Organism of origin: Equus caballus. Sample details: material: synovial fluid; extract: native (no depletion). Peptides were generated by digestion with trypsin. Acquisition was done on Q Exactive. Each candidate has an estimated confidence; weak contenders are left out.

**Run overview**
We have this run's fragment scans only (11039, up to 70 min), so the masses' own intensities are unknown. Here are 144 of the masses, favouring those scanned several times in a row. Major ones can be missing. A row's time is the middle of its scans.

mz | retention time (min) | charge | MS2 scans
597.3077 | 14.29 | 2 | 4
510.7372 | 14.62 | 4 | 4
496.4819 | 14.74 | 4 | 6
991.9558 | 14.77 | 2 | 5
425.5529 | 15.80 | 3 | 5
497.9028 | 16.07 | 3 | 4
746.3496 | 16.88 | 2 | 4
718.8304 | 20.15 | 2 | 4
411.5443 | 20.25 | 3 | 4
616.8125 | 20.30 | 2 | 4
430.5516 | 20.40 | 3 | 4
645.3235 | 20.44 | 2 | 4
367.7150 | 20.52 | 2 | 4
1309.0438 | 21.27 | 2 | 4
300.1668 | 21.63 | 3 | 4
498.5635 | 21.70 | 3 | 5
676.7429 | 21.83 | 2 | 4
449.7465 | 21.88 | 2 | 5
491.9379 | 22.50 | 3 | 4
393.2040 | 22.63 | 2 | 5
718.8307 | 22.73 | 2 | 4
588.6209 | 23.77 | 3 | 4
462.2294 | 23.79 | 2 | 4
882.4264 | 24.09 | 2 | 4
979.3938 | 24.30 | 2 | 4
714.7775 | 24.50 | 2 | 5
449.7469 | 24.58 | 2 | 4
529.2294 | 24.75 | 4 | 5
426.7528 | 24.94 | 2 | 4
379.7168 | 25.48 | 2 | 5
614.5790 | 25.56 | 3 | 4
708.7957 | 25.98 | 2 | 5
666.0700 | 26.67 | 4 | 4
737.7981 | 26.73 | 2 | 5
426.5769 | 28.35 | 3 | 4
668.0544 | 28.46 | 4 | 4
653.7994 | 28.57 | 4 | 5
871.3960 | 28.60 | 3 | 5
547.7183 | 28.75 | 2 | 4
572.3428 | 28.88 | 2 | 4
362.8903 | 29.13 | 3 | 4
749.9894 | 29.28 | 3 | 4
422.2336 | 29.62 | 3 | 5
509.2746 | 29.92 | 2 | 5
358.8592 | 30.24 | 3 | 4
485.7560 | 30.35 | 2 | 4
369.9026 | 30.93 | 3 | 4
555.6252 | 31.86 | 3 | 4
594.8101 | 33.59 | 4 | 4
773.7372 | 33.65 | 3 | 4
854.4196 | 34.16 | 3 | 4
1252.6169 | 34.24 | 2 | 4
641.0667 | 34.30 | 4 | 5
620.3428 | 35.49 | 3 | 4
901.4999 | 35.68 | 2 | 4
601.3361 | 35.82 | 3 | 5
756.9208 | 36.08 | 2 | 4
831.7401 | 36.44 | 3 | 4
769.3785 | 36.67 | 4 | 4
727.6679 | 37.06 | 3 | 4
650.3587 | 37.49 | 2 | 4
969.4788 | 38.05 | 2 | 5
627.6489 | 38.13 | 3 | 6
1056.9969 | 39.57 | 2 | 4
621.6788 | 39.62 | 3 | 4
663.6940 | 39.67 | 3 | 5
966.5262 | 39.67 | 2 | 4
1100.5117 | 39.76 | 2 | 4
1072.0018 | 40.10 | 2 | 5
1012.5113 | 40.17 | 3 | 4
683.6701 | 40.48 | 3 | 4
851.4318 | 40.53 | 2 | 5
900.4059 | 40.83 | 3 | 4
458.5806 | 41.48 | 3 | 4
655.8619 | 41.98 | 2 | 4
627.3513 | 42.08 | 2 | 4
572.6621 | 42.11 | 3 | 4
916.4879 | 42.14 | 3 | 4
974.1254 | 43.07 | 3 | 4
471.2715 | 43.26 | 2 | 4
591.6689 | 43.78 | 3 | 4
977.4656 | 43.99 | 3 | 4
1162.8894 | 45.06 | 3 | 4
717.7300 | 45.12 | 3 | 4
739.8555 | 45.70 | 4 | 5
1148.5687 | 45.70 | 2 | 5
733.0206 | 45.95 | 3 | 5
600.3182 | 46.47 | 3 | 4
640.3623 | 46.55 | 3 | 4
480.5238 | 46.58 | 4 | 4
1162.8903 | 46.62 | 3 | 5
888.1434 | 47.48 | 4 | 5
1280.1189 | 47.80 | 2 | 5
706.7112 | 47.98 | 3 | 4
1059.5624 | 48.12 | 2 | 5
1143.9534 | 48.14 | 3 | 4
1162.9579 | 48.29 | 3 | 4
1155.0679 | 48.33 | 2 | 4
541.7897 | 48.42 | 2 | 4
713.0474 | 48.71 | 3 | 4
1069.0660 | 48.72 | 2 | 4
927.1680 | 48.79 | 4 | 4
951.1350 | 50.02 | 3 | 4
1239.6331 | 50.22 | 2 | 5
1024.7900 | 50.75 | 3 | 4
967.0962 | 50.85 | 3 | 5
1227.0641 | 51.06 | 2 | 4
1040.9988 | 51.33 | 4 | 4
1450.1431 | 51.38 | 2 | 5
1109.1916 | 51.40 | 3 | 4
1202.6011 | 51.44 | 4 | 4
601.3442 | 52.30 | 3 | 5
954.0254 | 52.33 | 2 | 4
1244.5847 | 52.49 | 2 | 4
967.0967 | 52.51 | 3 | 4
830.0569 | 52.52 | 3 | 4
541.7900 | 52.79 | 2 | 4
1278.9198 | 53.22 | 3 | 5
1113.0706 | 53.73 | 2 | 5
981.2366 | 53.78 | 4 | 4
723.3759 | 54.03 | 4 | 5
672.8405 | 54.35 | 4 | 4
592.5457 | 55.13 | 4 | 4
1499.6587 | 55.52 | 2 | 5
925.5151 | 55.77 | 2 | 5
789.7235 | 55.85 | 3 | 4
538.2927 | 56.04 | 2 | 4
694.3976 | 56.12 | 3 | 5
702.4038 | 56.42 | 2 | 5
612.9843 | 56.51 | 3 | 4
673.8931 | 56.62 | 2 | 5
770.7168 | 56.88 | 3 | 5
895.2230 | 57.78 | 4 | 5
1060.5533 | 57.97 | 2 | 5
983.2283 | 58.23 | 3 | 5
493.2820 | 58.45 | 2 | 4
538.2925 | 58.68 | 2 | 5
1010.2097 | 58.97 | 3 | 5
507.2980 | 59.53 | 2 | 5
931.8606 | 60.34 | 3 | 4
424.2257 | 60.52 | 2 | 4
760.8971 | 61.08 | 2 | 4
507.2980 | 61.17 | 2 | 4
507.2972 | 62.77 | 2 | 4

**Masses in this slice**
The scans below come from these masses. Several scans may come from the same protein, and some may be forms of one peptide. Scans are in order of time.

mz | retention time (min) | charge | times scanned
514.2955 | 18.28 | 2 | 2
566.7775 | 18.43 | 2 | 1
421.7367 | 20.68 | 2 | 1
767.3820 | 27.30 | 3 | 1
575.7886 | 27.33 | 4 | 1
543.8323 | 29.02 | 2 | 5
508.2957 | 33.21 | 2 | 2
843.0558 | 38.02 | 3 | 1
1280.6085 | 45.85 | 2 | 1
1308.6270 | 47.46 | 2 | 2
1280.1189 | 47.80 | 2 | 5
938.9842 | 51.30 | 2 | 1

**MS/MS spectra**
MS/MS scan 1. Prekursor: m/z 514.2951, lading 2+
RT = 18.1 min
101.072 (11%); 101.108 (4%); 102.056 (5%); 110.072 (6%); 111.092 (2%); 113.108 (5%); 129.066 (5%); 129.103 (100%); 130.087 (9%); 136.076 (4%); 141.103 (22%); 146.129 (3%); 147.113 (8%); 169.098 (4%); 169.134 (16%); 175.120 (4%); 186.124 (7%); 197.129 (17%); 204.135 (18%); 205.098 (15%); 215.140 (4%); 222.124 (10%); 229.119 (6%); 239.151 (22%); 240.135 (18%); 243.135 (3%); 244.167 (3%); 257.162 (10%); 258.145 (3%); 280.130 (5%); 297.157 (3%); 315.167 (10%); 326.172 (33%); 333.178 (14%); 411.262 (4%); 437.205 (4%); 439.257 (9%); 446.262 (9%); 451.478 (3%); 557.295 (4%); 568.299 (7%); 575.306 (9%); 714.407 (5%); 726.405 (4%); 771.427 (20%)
Fragment assignments:
* 147.113 = y1
* 333.178 = y2
* 446.262 = y3
* 575.306 = y4
* 771.427 = y6
* 257.162 = b2
* 129.103 = y1-H2O
* 130.087 = y1-NH3
* 315.167 = y2-H2O
* 557.295 = y4-H2O
* 239.151 = b2-H2O
* 240.135 = b2-NH3
* 101.108 = a1
* 326.172 = internal-PVE
* 439.257 = internal-PVEI
* 101.072 = imm. Q
* 102.056 = imm. E
Call: KQPVEIE[+57.0215]K
Conf.: 65%
Other possibilities: KQPVEIEK[+57.0215] (prob. 5%)
These differ only in where the modification sits.
From: Haptoglobin (LOC100067869, F6XWM5), if the peptide is right

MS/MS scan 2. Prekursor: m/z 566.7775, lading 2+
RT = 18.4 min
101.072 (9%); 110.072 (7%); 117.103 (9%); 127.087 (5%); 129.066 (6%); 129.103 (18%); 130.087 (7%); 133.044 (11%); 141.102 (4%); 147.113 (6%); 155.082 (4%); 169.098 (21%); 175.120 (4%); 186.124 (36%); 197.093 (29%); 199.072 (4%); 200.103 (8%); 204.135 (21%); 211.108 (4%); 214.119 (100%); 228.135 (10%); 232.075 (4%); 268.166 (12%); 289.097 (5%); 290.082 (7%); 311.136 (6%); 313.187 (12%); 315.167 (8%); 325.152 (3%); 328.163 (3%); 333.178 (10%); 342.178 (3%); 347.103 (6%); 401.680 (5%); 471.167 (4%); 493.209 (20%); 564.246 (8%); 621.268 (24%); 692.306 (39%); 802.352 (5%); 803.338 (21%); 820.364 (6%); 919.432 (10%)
Fragment assignments:
* 147.113 = y1
* 204.135 = y2
* 333.178 = y3
* 493.209 = y4
* 564.246 = y5
* 621.268 = y6
* 311.136 = y6 2+
* 692.306 = y7
* 820.364 = y8
* 919.432 = y9
* 214.119 = b2
* 313.187 = b3
* 129.103 = y1-H2O
* 130.087 = y1-NH3
* 315.167 = y3-H2O
* 802.352 = y8-H2O
* 803.338 = y8-NH3
* 401.680 = y8-H2O 2+
* 197.093 = b2-NH3
* 186.124 = a2
* 129.066 = internal-AG
* 200.103 = internal-QA
* 228.135 = internal-VQ
* 232.075 = internal-AC[+57.0215]
* 289.097 = internal-GAC[+57.0215]
* 290.082 = internal-C[+57.0215]E
* 328.163 = internal-QAGA
* 342.178 = internal-NVQ
* 347.103 = internal-C[+57.0215]EG
* 101.072 = imm. Q
* 133.044 = imm. C(cam)
Call: VNVQAGAC[+57.0215]EGK
Conf.: 99%
Other possibilities: none found
From: C4a anaphylatoxin (LOC100059239, A0A9L0R7H5)

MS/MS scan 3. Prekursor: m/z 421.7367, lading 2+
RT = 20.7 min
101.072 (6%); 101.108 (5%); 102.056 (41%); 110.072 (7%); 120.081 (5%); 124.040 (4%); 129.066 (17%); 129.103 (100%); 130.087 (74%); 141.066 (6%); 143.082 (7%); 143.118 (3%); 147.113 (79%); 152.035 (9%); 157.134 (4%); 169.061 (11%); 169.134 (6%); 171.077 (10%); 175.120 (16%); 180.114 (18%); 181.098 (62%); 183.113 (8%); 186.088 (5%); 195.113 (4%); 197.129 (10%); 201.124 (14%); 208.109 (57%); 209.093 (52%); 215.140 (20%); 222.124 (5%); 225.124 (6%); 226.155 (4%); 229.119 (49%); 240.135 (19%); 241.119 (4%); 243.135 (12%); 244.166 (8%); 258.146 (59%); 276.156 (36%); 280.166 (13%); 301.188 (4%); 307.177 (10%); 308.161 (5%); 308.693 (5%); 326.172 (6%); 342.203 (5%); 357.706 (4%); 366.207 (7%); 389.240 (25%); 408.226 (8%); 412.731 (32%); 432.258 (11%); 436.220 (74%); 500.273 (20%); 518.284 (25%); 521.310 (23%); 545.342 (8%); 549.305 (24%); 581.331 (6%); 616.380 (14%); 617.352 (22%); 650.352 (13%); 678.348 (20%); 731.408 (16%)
Fragment assignments:
* 147.113 = y1
* 276.156 = y2
* 389.240 = y3
* 518.284 = y4
* 617.352 = y5
* 357.706 = y6 2+
* 129.103 = y1-H2O
* 130.087 = y1-NH3
* 258.146 = y2-H2O
* 500.273 = y4-H2O
* 208.109 = b2-H2O
* 209.093 = b2-NH3
* 307.177 = b3-H2O
* 308.161 = b3-NH3
* 436.220 = b4-H2O
* 549.305 = b5-H2O
* 678.348 = b6-H2O
* 101.072 = a1
* 412.731 = precursor-H2O 2+
* 169.134 = internal-PV-CO
* 197.129 = internal-PV
* 201.124 = internal-VE-CO
* 215.140 = internal-EI-CO
* 225.124 = internal-EI-H2O
* 229.119 = internal-VE
* 243.135 = internal-EI
* 326.172 = internal-PVE
* 342.203 = internal-VEI
* 101.108 = imm. K
* 102.056 = imm. E
Call: QPVEIEK
Conf.: 98%
Other possibilities: none found
From: Haptoglobin (LOC100067869, F6XWM5)

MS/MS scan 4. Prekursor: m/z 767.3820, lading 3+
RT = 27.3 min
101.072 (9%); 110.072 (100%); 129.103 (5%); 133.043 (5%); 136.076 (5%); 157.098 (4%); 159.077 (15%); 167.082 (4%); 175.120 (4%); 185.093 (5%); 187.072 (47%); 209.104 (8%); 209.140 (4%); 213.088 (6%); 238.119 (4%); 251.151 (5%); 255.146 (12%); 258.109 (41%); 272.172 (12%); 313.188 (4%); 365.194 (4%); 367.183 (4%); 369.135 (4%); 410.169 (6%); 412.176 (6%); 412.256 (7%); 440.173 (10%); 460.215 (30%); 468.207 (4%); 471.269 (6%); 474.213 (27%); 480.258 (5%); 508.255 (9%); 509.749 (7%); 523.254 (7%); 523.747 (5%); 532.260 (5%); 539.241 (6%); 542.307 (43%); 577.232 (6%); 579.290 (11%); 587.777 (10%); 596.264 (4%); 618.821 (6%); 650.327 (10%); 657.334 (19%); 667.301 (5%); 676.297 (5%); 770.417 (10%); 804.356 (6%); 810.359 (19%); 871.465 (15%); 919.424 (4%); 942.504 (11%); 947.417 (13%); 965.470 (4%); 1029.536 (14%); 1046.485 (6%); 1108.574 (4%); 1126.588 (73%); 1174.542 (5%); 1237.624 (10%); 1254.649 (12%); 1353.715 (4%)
Fragment assignments:
* 175.120 = y1
* 272.172 = y2
* 471.269 = y4
* 542.307 = y5
* 657.334 = y6
* 770.417 = y7
* 871.465 = y8
* 942.504 = y9
* 1029.536 = y10
* 1126.588 = y11
* 1254.649 = y12
* 1353.715 = y13
* 965.470 = y18 2+
* 187.072 = b2
* 258.109 = b3
* 508.255 = b5
* 579.290 = b6
* 650.327 = b7
* 810.359 = b8
* 947.417 = b9
* 474.213 = b9 2+
* 1046.485 = b10
* 523.747 = b10 2+
* 1174.542 = b11
* 587.777 = b11 2+
* 255.146 = y2-NH3
* 1108.574 = y11-H2O
* 1237.624 = y12-NH3
* 618.821 = y12-H2O 2+
* 159.077 = a2
* 480.258 = a5
* 919.424 = a9
* 157.098 = internal-PS-CO
* 167.082 = internal-PS-H2O
* 185.093 = internal-PS
* 209.104 = internal-HA
* 251.151 = internal-LH
* 365.194 = internal-HVQ
* 369.135 = internal-AC[+57.0215]H
* 440.173 = internal-HAAC[+57.0215]
* 468.207 = internal-AC[+57.0215]HV
* 101.072 = imm. Q
* 110.072 = imm. H
* 133.043 = imm. C(cam)
Call: DAALHAAC[+57.0215]HVQPSATLDAAQPR
Conf.: 99%
Other possibilities: none found
From: Superoxide dismutase [Cu-Zn] (SOD3, A0A9L0SUY6)

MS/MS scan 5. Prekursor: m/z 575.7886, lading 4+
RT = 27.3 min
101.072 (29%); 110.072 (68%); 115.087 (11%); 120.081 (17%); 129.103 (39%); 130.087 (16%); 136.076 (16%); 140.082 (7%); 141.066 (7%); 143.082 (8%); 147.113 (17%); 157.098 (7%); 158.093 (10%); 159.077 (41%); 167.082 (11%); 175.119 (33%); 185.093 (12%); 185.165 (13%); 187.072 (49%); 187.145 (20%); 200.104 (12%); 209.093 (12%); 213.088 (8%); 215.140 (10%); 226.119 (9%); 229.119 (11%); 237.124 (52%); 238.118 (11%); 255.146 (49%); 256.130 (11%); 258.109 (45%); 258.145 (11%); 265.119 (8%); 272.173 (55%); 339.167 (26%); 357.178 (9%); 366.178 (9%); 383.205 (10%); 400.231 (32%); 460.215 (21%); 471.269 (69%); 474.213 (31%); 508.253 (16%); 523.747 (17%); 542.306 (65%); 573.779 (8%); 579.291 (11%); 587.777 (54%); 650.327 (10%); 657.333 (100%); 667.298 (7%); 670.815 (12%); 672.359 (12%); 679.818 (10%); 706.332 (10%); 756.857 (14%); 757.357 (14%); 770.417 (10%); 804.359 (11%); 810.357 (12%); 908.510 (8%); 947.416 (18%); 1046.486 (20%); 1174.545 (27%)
The same neutral mass as scan 4, at another charge and at about the same time. The peaks in common include that scan's b11, b11 2+, y1, y2, y4, y5, y6 and y7.
Fragment assignments:
* 175.119 = y1
* 272.173 = y2
* 400.231 = y3
* 471.269 = y4
* 542.306 = y5
* 657.333 = y6
* 770.417 = y7
* 187.072 = b2
* 258.109 = b3
* 508.253 = b5
* 579.291 = b6
* 650.327 = b7
* 810.357 = b8
* 947.416 = b9
* 474.213 = b9 2+
* 1046.486 = b10
* 523.747 = b10 2+
* 1174.545 = b11
* 587.777 = b11 2+
* 679.818 = b13 2+
* 158.093 = y1-NH3
* 255.146 = y2-NH3
* 383.205 = y3-NH3
* 670.815 = b13-H2O 2+
* 706.332 = b14-H2O 2+
* 756.857 = b15-H2O 2+
* 159.077 = a2
* 115.087 = internal-AA-CO
* 143.082 = internal-AA
* 157.098 = internal-PS-CO
* 167.082 = internal-PS-H2O
* 185.093 = internal-PS
* 187.145 = internal-TL-CO
* 200.104 = internal-AQ
* 215.140 = internal-TL
* 226.119 = internal-QP
* 229.119 = internal-LD
* 238.118 = internal-PSA-H2O
* 256.130 = internal-PSA
* 357.178 = internal-PSAT
* 101.072 = imm. Q
* 110.072 = imm. H
* 757.357 = b15-H2O 2+ 13C
Call: DAALHAAC[+57.0215]HVQPSATLDAAQPR
Conf.: 99%
Other possibilities: none found
From: Superoxide dismutase [Cu-Zn] (SOD3, A0A9L0SUY6)

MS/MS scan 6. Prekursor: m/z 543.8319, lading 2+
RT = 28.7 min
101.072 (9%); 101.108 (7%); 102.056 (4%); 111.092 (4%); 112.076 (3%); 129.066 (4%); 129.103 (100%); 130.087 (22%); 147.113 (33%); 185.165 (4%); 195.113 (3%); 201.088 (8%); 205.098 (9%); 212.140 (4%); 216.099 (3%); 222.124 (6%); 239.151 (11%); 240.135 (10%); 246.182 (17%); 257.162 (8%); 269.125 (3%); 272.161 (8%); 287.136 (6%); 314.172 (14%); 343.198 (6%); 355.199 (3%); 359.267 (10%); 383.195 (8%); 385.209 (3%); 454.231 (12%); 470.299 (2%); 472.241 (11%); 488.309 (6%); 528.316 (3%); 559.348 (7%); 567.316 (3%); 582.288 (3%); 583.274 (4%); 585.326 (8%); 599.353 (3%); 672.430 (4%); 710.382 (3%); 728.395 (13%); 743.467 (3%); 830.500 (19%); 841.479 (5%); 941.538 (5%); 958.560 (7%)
Fragment assignments:
* 147.113 = y1
* 246.182 = y2
* 359.267 = y3
* 488.309 = y4
* 559.348 = y5
* 672.430 = y6
* 743.467 = y7
* 830.500 = y8
* 958.560 = y9
* 257.162 = b2
* 528.316 = b5
* 599.353 = b6
* 728.395 = b7
* 841.479 = b8
* 129.103 = y1-H2O
* 130.087 = y1-NH3
* 470.299 = y4-H2O
* 941.538 = y9-NH3
* 239.151 = b2-H2O
* 240.135 = b2-NH3
* 710.382 = b7-H2O
* 101.108 = a1
* 201.088 = internal-AE
* 216.099 = internal-QS
* 269.125 = internal-QSA-H2O
* 272.161 = internal-SAL
* 287.136 = internal-QSA
* 314.172 = internal-LAE
* 343.198 = internal-SALA
* 385.209 = internal-ALAE
* 101.072 = imm. Q
* 102.056 = imm. E
Call: KQSALAELVK
Conf.: 99%
Other possibilities: none found
From: Albumin (ALB, P35747)

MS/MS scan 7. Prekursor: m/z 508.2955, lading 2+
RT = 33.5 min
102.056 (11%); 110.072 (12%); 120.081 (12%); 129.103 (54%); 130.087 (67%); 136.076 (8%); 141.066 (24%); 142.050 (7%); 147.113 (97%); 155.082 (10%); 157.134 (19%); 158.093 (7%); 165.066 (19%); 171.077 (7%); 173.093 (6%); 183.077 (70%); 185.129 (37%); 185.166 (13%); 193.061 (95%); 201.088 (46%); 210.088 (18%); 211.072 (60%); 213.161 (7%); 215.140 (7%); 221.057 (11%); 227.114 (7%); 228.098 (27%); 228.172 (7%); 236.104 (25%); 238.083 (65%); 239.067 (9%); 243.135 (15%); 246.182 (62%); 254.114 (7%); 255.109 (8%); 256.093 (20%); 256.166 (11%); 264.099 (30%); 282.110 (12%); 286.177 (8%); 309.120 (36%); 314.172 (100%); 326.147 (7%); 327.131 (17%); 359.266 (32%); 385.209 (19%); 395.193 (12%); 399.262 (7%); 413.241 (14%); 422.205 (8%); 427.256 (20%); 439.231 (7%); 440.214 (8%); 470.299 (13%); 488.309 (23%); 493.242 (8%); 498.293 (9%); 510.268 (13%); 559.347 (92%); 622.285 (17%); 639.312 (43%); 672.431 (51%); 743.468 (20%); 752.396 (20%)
Fragment assignments:
* 147.113 = y1
* 246.182 = y2
* 359.266 = y3
* 488.309 = y4
* 559.347 = y5
* 672.431 = y6
* 743.468 = y7
* 129.103 = y1-H2O
* 130.087 = y1-NH3
* 228.172 = y2-H2O
* 470.299 = y4-H2O
* 255.109 = b2-H2O
* 256.093 = b2-NH3
* 326.147 = b3-H2O
* 327.131 = b3-NH3
* 439.231 = b4-H2O
* 440.214 = b4-NH3
* 510.268 = b5-H2O
* 639.312 = b6-H2O
* 752.396 = b7-H2O
* 158.093 = a1
* 256.166 = internal-ALA
* 314.172 = internal-LAE
* 385.209 = internal-ALAE
* 413.241 = internal-AELV
* 427.256 = internal-LAEL
* 102.056 = imm. E
Call: [+57.0215]-QSALAELVK
Conf.: 25%
Other possibilities: none found
From: Albumin (ALB, P35747), if the peptide is right

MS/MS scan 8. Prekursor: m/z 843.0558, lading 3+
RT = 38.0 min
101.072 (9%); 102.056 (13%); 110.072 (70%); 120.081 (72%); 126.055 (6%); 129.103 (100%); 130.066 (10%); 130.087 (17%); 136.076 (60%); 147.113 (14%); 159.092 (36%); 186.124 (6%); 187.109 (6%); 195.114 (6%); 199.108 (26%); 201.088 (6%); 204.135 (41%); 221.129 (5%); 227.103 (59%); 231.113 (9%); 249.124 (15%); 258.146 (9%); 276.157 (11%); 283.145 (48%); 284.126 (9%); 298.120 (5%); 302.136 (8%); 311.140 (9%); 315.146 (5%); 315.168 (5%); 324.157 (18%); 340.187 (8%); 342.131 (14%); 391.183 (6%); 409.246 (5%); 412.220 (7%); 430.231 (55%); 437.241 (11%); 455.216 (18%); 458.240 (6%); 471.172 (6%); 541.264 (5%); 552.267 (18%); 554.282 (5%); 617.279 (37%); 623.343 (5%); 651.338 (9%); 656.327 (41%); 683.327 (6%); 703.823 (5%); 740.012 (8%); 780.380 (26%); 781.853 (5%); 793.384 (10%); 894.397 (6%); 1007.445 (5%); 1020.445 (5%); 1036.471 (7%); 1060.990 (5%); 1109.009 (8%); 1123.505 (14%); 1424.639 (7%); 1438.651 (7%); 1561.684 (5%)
Fragment assignments:
* 147.113 = y1
* 204.135 = y2
* 430.231 = y4
* 656.327 = y6
* 793.384 = y7
* 1036.471 = y9
* 1123.505 = y10
* 1109.009 = y19 2+
* 311.140 = b2
* 129.103 = y1-H2O
* 130.087 = y1-NH3
* 186.124 = y2-H2O
* 187.109 = y2-NH3
* 315.168 = y3-H2O
* 412.220 = y4-H2O
* 541.264 = y5-H2O
* 617.279 = y11-H2O 2+
* 283.145 = a2
* 195.114 = internal-PP
* 199.108 = internal-PE-CO
* 227.103 = internal-PE
* 284.126 = internal-PEG
* 315.146 = internal-WQ
* 324.157 = internal-PPE
* 340.187 = internal-PEI
* 437.241 = internal-PPEI
* 455.216 = internal-PEID
* 552.267 = internal-PPEID
* 554.282 = internal-PEIDV
* 651.338 = internal-PPEIDV
* 683.327 = internal-PEIDVE
* 101.072 = imm. Q
* 102.056 = imm. E
* 110.072 = imm. H
* 120.081 = imm. F
* 136.076 = imm. Y
* 159.092 = imm. W
Call: FYPPEIDVEWQSNEHPEPEGK
Conf.: 90%
Other possibilities: none found
From: Immunoglobulin heavy constant mu (IGHM, H9GZQ9)

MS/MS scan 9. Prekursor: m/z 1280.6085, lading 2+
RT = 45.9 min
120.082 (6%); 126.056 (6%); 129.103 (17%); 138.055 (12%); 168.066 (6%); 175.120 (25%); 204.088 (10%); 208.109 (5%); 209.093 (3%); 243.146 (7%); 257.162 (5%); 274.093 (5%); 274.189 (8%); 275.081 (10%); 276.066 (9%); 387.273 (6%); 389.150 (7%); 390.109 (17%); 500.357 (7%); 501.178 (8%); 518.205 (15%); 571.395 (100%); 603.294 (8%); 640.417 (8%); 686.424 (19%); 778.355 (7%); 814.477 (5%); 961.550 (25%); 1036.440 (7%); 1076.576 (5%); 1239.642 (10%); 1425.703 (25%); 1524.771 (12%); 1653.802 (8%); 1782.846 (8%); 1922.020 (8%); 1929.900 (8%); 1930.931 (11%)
Fragment assignments:
* 175.120 = y1
* 274.189 = y2
* 387.273 = y3
* 500.357 = y4
* 571.395 = y5
* 686.424 = y6
* 814.477 = y7
* 961.550 = y8
* 1076.576 = y9
* 1239.642 = y10
* 1425.703 = y12
* 1524.771 = y13
* 1653.802 = y14
* 1782.846 = y15
* 243.146 = b2
* 518.205 = b4
* 778.355 = b6
* 1036.440 = b8
* 257.162 = y2-NH3
* 501.178 = b4-NH3
* 275.081 = internal-NC[+57.0215]
* 276.066 = internal-C[+57.0215]D
* 389.150 = internal-C[+57.0215]DL
* 390.109 = internal-NC[+57.0215]D
* 120.082 = imm. F
Call: KNC[+57.0215]DLFEEVGEYDFQN[+0.9840]ALIVR
Conf.: 99%
Other possibilities: none found
From: Albumin (ALB, P35747)

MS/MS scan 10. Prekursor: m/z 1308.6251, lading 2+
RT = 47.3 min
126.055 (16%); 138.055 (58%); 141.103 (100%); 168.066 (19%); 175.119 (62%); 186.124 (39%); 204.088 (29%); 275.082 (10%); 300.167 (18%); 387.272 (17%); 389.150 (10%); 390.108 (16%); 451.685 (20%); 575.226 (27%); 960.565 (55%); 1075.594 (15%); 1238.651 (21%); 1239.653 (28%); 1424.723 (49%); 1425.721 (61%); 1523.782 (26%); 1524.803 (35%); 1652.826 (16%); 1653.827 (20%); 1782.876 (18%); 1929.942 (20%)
Fragment assignments:
* 175.119 = y1
* 387.272 = y3
* 960.565 = y8
* 1075.594 = y9
* 1238.651 = y10
* 1424.723 = y12
* 1523.782 = y13
* 1652.826 = y14
* 186.124 = b1
* 300.167 = b2
* 575.226 = b4
* 275.082 = internal-NC[+57.0215]
* 389.150 = internal-C[+57.0215]DL
* 390.108 = internal-NC[+57.0215]D
* 1239.653 = y10 13C
* 1425.721 = y12 13C
* 1653.827 = y14 13C
Call: [+57.0215]-KNC[+57.0215]DLFEEVGEYDFQNALIVR
Conf.: 75%
Other possibilities: K[+57.0215]NC[+57.0215]DLFEEVGEYDFQNALIVR (prob. 15%)
These differ only in where the modification sits.
From: Albumin (ALB, P35747)

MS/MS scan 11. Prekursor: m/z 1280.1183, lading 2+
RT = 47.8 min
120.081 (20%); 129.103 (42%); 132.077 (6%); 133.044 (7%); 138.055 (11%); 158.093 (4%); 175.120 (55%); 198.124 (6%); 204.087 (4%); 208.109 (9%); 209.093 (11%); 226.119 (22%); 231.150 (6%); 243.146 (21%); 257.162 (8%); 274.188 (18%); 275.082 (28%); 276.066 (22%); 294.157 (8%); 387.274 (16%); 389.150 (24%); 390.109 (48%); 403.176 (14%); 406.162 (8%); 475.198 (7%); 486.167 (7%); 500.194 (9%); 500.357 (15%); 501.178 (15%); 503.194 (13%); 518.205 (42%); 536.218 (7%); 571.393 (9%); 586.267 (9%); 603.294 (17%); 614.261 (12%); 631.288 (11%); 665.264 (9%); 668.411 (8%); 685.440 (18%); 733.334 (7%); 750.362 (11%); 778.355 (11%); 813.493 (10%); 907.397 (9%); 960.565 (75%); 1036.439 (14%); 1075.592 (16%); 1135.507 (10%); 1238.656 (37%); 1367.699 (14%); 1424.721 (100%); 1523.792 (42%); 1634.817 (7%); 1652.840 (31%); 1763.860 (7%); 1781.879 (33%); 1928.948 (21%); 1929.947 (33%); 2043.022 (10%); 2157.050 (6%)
Relative to scan 9, the neutral mass is about 0.98 Da lighter. Shared peaks include that scan's b4, b6, b8, y1, y2, y3, y4 and y5. Shifted by that mass: scan 9's y6 to 685.440, y7 to 813.493, y8 to 960.565, y9 to 1075.592, y10 to 1238.656.
Fragment assignments:
* 175.120 = y1
* 274.188 = y2
* 387.274 = y3
* 500.357 = y4
* 571.393 = y5
* 685.440 = y6
* 813.493 = y7
* 960.565 = y8
* 1075.592 = y9
* 1238.656 = y10
* 1367.699 = y11
* 1424.721 = y12
* 1523.792 = y13
* 1652.840 = y14
* 1781.879 = y15
* 1928.948 = y16
* 2157.050 = y18
* 243.146 = b2
* 403.176 = b3
* 518.205 = b4
* 631.288 = b5
* 778.355 = b6
* 907.397 = b7
* 1036.439 = b8
* 1135.507 = b9
* 158.093 = y1-NH3
* 257.162 = y2-NH3
* 668.411 = y6-NH3
* 1634.817 = y14-H2O
* 1763.860 = y15-H2O
* 226.119 = b2-NH3
* 500.194 = b4-H2O
* 501.178 = b4-NH3
* 614.261 = b5-NH3
* 603.294 = a5
* 750.362 = a6
* 275.082 = internal-NC[+57.0215]
* 276.066 = internal-C[+57.0215]D
* 389.150 = internal-C[+57.0215]DL
* 390.109 = internal-NC[+57.0215]D
* 406.162 = internal-FEE
* 503.194 = internal-NC[+57.0215]DL
* 536.218 = internal-C[+57.0215]DLF
* 120.081 = imm. F
* 133.044 = imm. C(cam)
* 1929.947 = y16 13C
Call: KNC[+57.0215]DLFEEVGEYDFQNALIVR
Conf.: 99%
Other possibilities: none found
From: Albumin (ALB, P35747)

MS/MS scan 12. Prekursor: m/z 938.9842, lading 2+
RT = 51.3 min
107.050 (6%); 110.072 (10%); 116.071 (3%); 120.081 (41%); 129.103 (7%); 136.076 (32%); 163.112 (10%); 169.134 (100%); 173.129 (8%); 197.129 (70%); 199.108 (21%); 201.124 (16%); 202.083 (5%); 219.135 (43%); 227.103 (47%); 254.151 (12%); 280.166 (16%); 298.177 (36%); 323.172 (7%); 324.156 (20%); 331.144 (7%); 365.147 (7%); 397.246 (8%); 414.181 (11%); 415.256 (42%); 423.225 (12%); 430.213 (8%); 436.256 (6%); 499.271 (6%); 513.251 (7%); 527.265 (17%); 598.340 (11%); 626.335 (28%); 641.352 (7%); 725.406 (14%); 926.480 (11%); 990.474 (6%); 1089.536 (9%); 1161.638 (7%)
Fragment assignments:
* 219.135 = y2
* 415.256 = y4
* 641.352 = y6
* 197.129 = b2
* 513.251 = b5
* 626.335 = b6
* 725.406 = b7
* 926.480 = b9
* 1089.536 = b10
* 201.124 = y2-H2O
* 397.246 = y4-H2O
* 169.134 = a2
* 598.340 = a6
* 199.108 = internal-PE-CO
* 202.083 = internal-SN
* 227.103 = internal-PE
* 254.151 = internal-PVG
* 280.166 = internal-PVT-H2O
* 298.177 = internal-PVT
* 324.156 = internal-PEP
* 331.144 = internal-GC[+57.0215]L
* 365.147 = internal-SNY
* 414.181 = internal-PVGC[+57.0215]
* 423.225 = internal-PEPV
* 430.213 = internal-VGC[+57.0215]L
* 527.265 = internal-PVGC[+57.0215]L
* 120.081 = imm. F
* 136.076 = imm. Y
Call: VPVGC[+57.0215]LVSNYFPEPVTV
Conf.: 99%
Other possibilities: none found
From: Immunoglobulin heavy constant mu (IGHM, H9GZQ9)

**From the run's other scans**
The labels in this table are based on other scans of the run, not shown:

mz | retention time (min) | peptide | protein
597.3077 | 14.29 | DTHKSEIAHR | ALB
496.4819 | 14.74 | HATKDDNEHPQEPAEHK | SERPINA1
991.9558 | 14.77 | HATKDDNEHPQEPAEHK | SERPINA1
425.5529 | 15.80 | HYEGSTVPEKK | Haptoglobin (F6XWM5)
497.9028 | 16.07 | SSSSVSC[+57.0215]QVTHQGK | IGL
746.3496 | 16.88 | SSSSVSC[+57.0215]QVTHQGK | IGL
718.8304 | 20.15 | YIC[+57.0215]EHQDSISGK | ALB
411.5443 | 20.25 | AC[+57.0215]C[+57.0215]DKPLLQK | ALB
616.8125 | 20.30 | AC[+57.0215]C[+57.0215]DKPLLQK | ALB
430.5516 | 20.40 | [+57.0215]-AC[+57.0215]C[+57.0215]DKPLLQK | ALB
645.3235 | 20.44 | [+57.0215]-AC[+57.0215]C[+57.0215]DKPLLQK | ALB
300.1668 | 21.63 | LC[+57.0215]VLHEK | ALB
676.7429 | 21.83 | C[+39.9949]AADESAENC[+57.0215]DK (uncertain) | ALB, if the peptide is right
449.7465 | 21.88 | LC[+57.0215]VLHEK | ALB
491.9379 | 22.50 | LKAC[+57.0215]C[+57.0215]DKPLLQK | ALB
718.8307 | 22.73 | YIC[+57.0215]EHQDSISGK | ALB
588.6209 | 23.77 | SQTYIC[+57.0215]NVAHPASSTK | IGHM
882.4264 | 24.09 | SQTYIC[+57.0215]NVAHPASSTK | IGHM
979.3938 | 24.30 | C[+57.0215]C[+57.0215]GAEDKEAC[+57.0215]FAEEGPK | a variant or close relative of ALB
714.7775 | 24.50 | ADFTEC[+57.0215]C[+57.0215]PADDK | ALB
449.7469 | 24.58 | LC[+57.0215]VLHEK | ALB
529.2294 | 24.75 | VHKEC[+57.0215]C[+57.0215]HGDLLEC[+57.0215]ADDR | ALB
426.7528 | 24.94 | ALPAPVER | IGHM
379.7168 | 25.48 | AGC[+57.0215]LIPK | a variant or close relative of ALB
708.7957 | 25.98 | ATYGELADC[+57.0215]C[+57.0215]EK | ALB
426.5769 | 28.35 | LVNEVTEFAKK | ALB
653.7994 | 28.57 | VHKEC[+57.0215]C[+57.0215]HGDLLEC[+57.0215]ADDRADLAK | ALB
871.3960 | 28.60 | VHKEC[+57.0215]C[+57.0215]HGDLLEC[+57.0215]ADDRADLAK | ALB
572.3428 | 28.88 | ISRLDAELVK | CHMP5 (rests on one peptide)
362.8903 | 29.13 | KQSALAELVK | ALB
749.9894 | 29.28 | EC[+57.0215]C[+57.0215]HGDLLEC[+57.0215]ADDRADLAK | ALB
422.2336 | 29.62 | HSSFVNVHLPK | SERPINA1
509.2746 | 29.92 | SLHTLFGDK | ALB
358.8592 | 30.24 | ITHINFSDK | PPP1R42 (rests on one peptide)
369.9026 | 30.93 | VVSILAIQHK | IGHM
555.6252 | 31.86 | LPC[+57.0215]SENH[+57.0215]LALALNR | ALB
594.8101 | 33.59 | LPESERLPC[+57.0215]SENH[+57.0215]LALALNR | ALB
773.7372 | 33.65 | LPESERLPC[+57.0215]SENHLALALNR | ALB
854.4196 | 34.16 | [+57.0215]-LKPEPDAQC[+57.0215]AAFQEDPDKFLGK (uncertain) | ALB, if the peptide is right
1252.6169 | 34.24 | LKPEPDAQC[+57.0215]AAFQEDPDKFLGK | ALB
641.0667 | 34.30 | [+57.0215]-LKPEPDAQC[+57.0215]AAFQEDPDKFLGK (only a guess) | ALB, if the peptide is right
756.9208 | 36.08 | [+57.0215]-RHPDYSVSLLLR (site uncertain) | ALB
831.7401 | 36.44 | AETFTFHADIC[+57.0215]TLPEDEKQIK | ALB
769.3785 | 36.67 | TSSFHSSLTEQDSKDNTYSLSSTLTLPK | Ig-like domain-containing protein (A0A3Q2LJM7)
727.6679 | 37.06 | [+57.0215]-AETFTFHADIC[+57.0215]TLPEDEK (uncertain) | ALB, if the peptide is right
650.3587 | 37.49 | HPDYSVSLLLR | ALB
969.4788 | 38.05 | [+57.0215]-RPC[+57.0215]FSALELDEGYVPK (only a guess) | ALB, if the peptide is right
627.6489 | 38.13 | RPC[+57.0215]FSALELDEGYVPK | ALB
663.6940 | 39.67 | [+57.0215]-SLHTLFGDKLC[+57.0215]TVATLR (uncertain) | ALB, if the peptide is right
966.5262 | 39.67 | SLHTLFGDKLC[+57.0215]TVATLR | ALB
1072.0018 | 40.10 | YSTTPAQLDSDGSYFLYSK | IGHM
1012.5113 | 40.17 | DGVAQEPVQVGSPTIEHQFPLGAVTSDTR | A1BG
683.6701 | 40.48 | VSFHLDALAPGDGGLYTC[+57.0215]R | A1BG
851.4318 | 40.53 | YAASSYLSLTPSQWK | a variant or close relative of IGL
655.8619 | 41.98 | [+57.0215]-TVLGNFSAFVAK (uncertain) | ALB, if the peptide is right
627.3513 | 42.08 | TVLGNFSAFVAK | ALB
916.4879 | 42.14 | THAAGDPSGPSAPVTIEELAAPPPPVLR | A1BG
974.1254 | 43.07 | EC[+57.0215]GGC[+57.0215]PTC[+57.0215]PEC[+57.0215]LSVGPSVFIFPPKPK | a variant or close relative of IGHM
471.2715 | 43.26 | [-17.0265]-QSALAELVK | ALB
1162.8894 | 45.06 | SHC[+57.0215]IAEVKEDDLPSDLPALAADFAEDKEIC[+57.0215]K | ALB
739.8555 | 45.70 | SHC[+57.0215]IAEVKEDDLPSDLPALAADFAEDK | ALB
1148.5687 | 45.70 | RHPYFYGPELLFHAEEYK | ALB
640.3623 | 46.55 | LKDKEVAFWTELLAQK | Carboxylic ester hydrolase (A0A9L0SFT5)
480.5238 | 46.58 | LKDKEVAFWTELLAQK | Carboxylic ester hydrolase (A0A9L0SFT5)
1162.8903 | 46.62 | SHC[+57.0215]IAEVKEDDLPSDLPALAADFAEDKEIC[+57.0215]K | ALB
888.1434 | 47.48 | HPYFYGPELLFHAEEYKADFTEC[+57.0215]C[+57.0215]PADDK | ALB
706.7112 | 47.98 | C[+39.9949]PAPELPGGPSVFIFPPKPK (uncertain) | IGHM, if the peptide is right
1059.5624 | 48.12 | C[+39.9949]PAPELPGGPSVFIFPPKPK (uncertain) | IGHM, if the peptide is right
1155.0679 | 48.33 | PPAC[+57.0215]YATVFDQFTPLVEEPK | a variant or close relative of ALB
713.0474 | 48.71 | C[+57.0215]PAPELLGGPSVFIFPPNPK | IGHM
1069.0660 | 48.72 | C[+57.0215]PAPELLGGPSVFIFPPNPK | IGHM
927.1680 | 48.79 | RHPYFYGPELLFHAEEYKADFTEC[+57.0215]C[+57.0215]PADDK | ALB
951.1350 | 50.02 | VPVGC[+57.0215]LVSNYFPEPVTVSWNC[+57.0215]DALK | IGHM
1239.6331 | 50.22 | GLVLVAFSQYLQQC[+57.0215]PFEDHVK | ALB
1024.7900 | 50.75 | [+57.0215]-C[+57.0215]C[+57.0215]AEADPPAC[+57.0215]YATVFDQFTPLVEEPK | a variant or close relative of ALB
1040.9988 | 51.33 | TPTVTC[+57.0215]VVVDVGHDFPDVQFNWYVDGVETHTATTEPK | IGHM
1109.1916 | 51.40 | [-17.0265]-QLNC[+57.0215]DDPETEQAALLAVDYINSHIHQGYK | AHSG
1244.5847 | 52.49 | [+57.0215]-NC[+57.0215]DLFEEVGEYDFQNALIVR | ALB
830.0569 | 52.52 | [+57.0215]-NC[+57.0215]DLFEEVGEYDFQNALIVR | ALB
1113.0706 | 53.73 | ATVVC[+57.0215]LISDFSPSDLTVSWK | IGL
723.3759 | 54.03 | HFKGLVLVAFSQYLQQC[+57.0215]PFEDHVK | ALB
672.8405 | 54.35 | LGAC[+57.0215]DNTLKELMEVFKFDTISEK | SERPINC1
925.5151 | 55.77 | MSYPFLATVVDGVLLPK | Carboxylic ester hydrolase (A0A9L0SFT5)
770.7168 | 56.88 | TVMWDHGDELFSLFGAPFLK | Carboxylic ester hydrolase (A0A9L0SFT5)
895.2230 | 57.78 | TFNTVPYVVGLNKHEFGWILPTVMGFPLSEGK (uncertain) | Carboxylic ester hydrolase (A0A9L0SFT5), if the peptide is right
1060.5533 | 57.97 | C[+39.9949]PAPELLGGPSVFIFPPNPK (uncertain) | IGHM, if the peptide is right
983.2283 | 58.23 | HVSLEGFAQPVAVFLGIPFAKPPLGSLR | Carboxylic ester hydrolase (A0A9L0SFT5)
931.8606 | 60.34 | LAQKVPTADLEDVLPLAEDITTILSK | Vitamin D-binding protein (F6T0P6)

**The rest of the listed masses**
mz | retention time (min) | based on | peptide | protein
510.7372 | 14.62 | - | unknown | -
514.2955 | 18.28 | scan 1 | KQPVEIE[+57.0215]K (uncertain) | Haptoglobin (F6XWM5), if the peptide is right
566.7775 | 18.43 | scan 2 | VNVQAGAC[+57.0215]EGK | C4a anaphylatoxin (A0A9L0R7H5)
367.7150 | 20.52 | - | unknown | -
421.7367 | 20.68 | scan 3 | QPVEIEK | Haptoglobin (F6XWM5)
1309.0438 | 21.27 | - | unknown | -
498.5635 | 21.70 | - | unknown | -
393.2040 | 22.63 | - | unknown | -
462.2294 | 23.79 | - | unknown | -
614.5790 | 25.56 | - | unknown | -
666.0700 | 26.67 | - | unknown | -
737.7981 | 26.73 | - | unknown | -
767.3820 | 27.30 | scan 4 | DAALHAAC[+57.0215]HVQPSATLDAAQPR | SOD3
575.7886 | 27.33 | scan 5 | DAALHAAC[+57.0215]HVQPSATLDAAQPR | SOD3
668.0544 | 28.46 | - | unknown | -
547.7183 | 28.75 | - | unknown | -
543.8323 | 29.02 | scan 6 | KQSALAELVK | ALB
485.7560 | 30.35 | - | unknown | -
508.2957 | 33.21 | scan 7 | [+57.0215]-QSALAELVK (only a guess) | ALB, if the peptide is right
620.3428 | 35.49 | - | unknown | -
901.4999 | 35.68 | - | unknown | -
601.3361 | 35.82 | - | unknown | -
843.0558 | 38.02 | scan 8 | FYPPEIDVEWQSNEHPEPEGK | IGHM
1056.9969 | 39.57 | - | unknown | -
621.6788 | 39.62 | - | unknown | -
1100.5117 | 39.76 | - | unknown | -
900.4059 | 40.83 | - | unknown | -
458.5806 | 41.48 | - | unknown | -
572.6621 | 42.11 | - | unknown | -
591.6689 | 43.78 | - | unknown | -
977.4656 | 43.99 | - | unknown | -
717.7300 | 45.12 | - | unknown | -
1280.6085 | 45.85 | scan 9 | KNC[+57.0215]DLFEEVGEYDFQN[+0.9840]ALIVR | ALB
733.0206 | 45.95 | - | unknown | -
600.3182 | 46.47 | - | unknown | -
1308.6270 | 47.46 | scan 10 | [+57.0215]-KNC[+57.0215]DLFEEVGEYDFQNALIVR (site uncertain) | ALB
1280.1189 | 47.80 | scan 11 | KNC[+57.0215]DLFEEVGEYDFQNALIVR | ALB
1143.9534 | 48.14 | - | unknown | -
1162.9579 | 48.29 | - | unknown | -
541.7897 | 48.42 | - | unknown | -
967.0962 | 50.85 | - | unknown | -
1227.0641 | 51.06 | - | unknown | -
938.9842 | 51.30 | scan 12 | VPVGC[+57.0215]LVSNYFPEPVTV | IGHM
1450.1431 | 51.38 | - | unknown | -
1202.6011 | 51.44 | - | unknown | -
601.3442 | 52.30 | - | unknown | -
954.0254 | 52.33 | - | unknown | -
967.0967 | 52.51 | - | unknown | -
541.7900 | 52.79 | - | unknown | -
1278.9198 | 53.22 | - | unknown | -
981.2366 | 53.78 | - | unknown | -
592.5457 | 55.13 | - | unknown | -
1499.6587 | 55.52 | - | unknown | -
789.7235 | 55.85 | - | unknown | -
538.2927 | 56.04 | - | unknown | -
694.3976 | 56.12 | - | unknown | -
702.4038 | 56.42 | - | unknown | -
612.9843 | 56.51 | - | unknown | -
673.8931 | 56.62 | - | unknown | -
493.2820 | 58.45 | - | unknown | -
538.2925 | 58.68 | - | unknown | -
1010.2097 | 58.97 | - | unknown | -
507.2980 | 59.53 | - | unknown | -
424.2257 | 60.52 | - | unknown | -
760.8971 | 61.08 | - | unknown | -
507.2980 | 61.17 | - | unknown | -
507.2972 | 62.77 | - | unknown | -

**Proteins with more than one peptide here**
- Scans 6, 9, 10 and 11: 2 peptides of Albumin (ALB, P35747). These scans cover residues 413-433 and 548-557 of its 607 residues. Scan 7 may belong here too.
- Scans 8 and 12: 2 peptides of Immunoglobulin heavy constant mu (IGHM, H9GZQ9). These scans cover residues 152-168 and 379-399 of its 525 residues.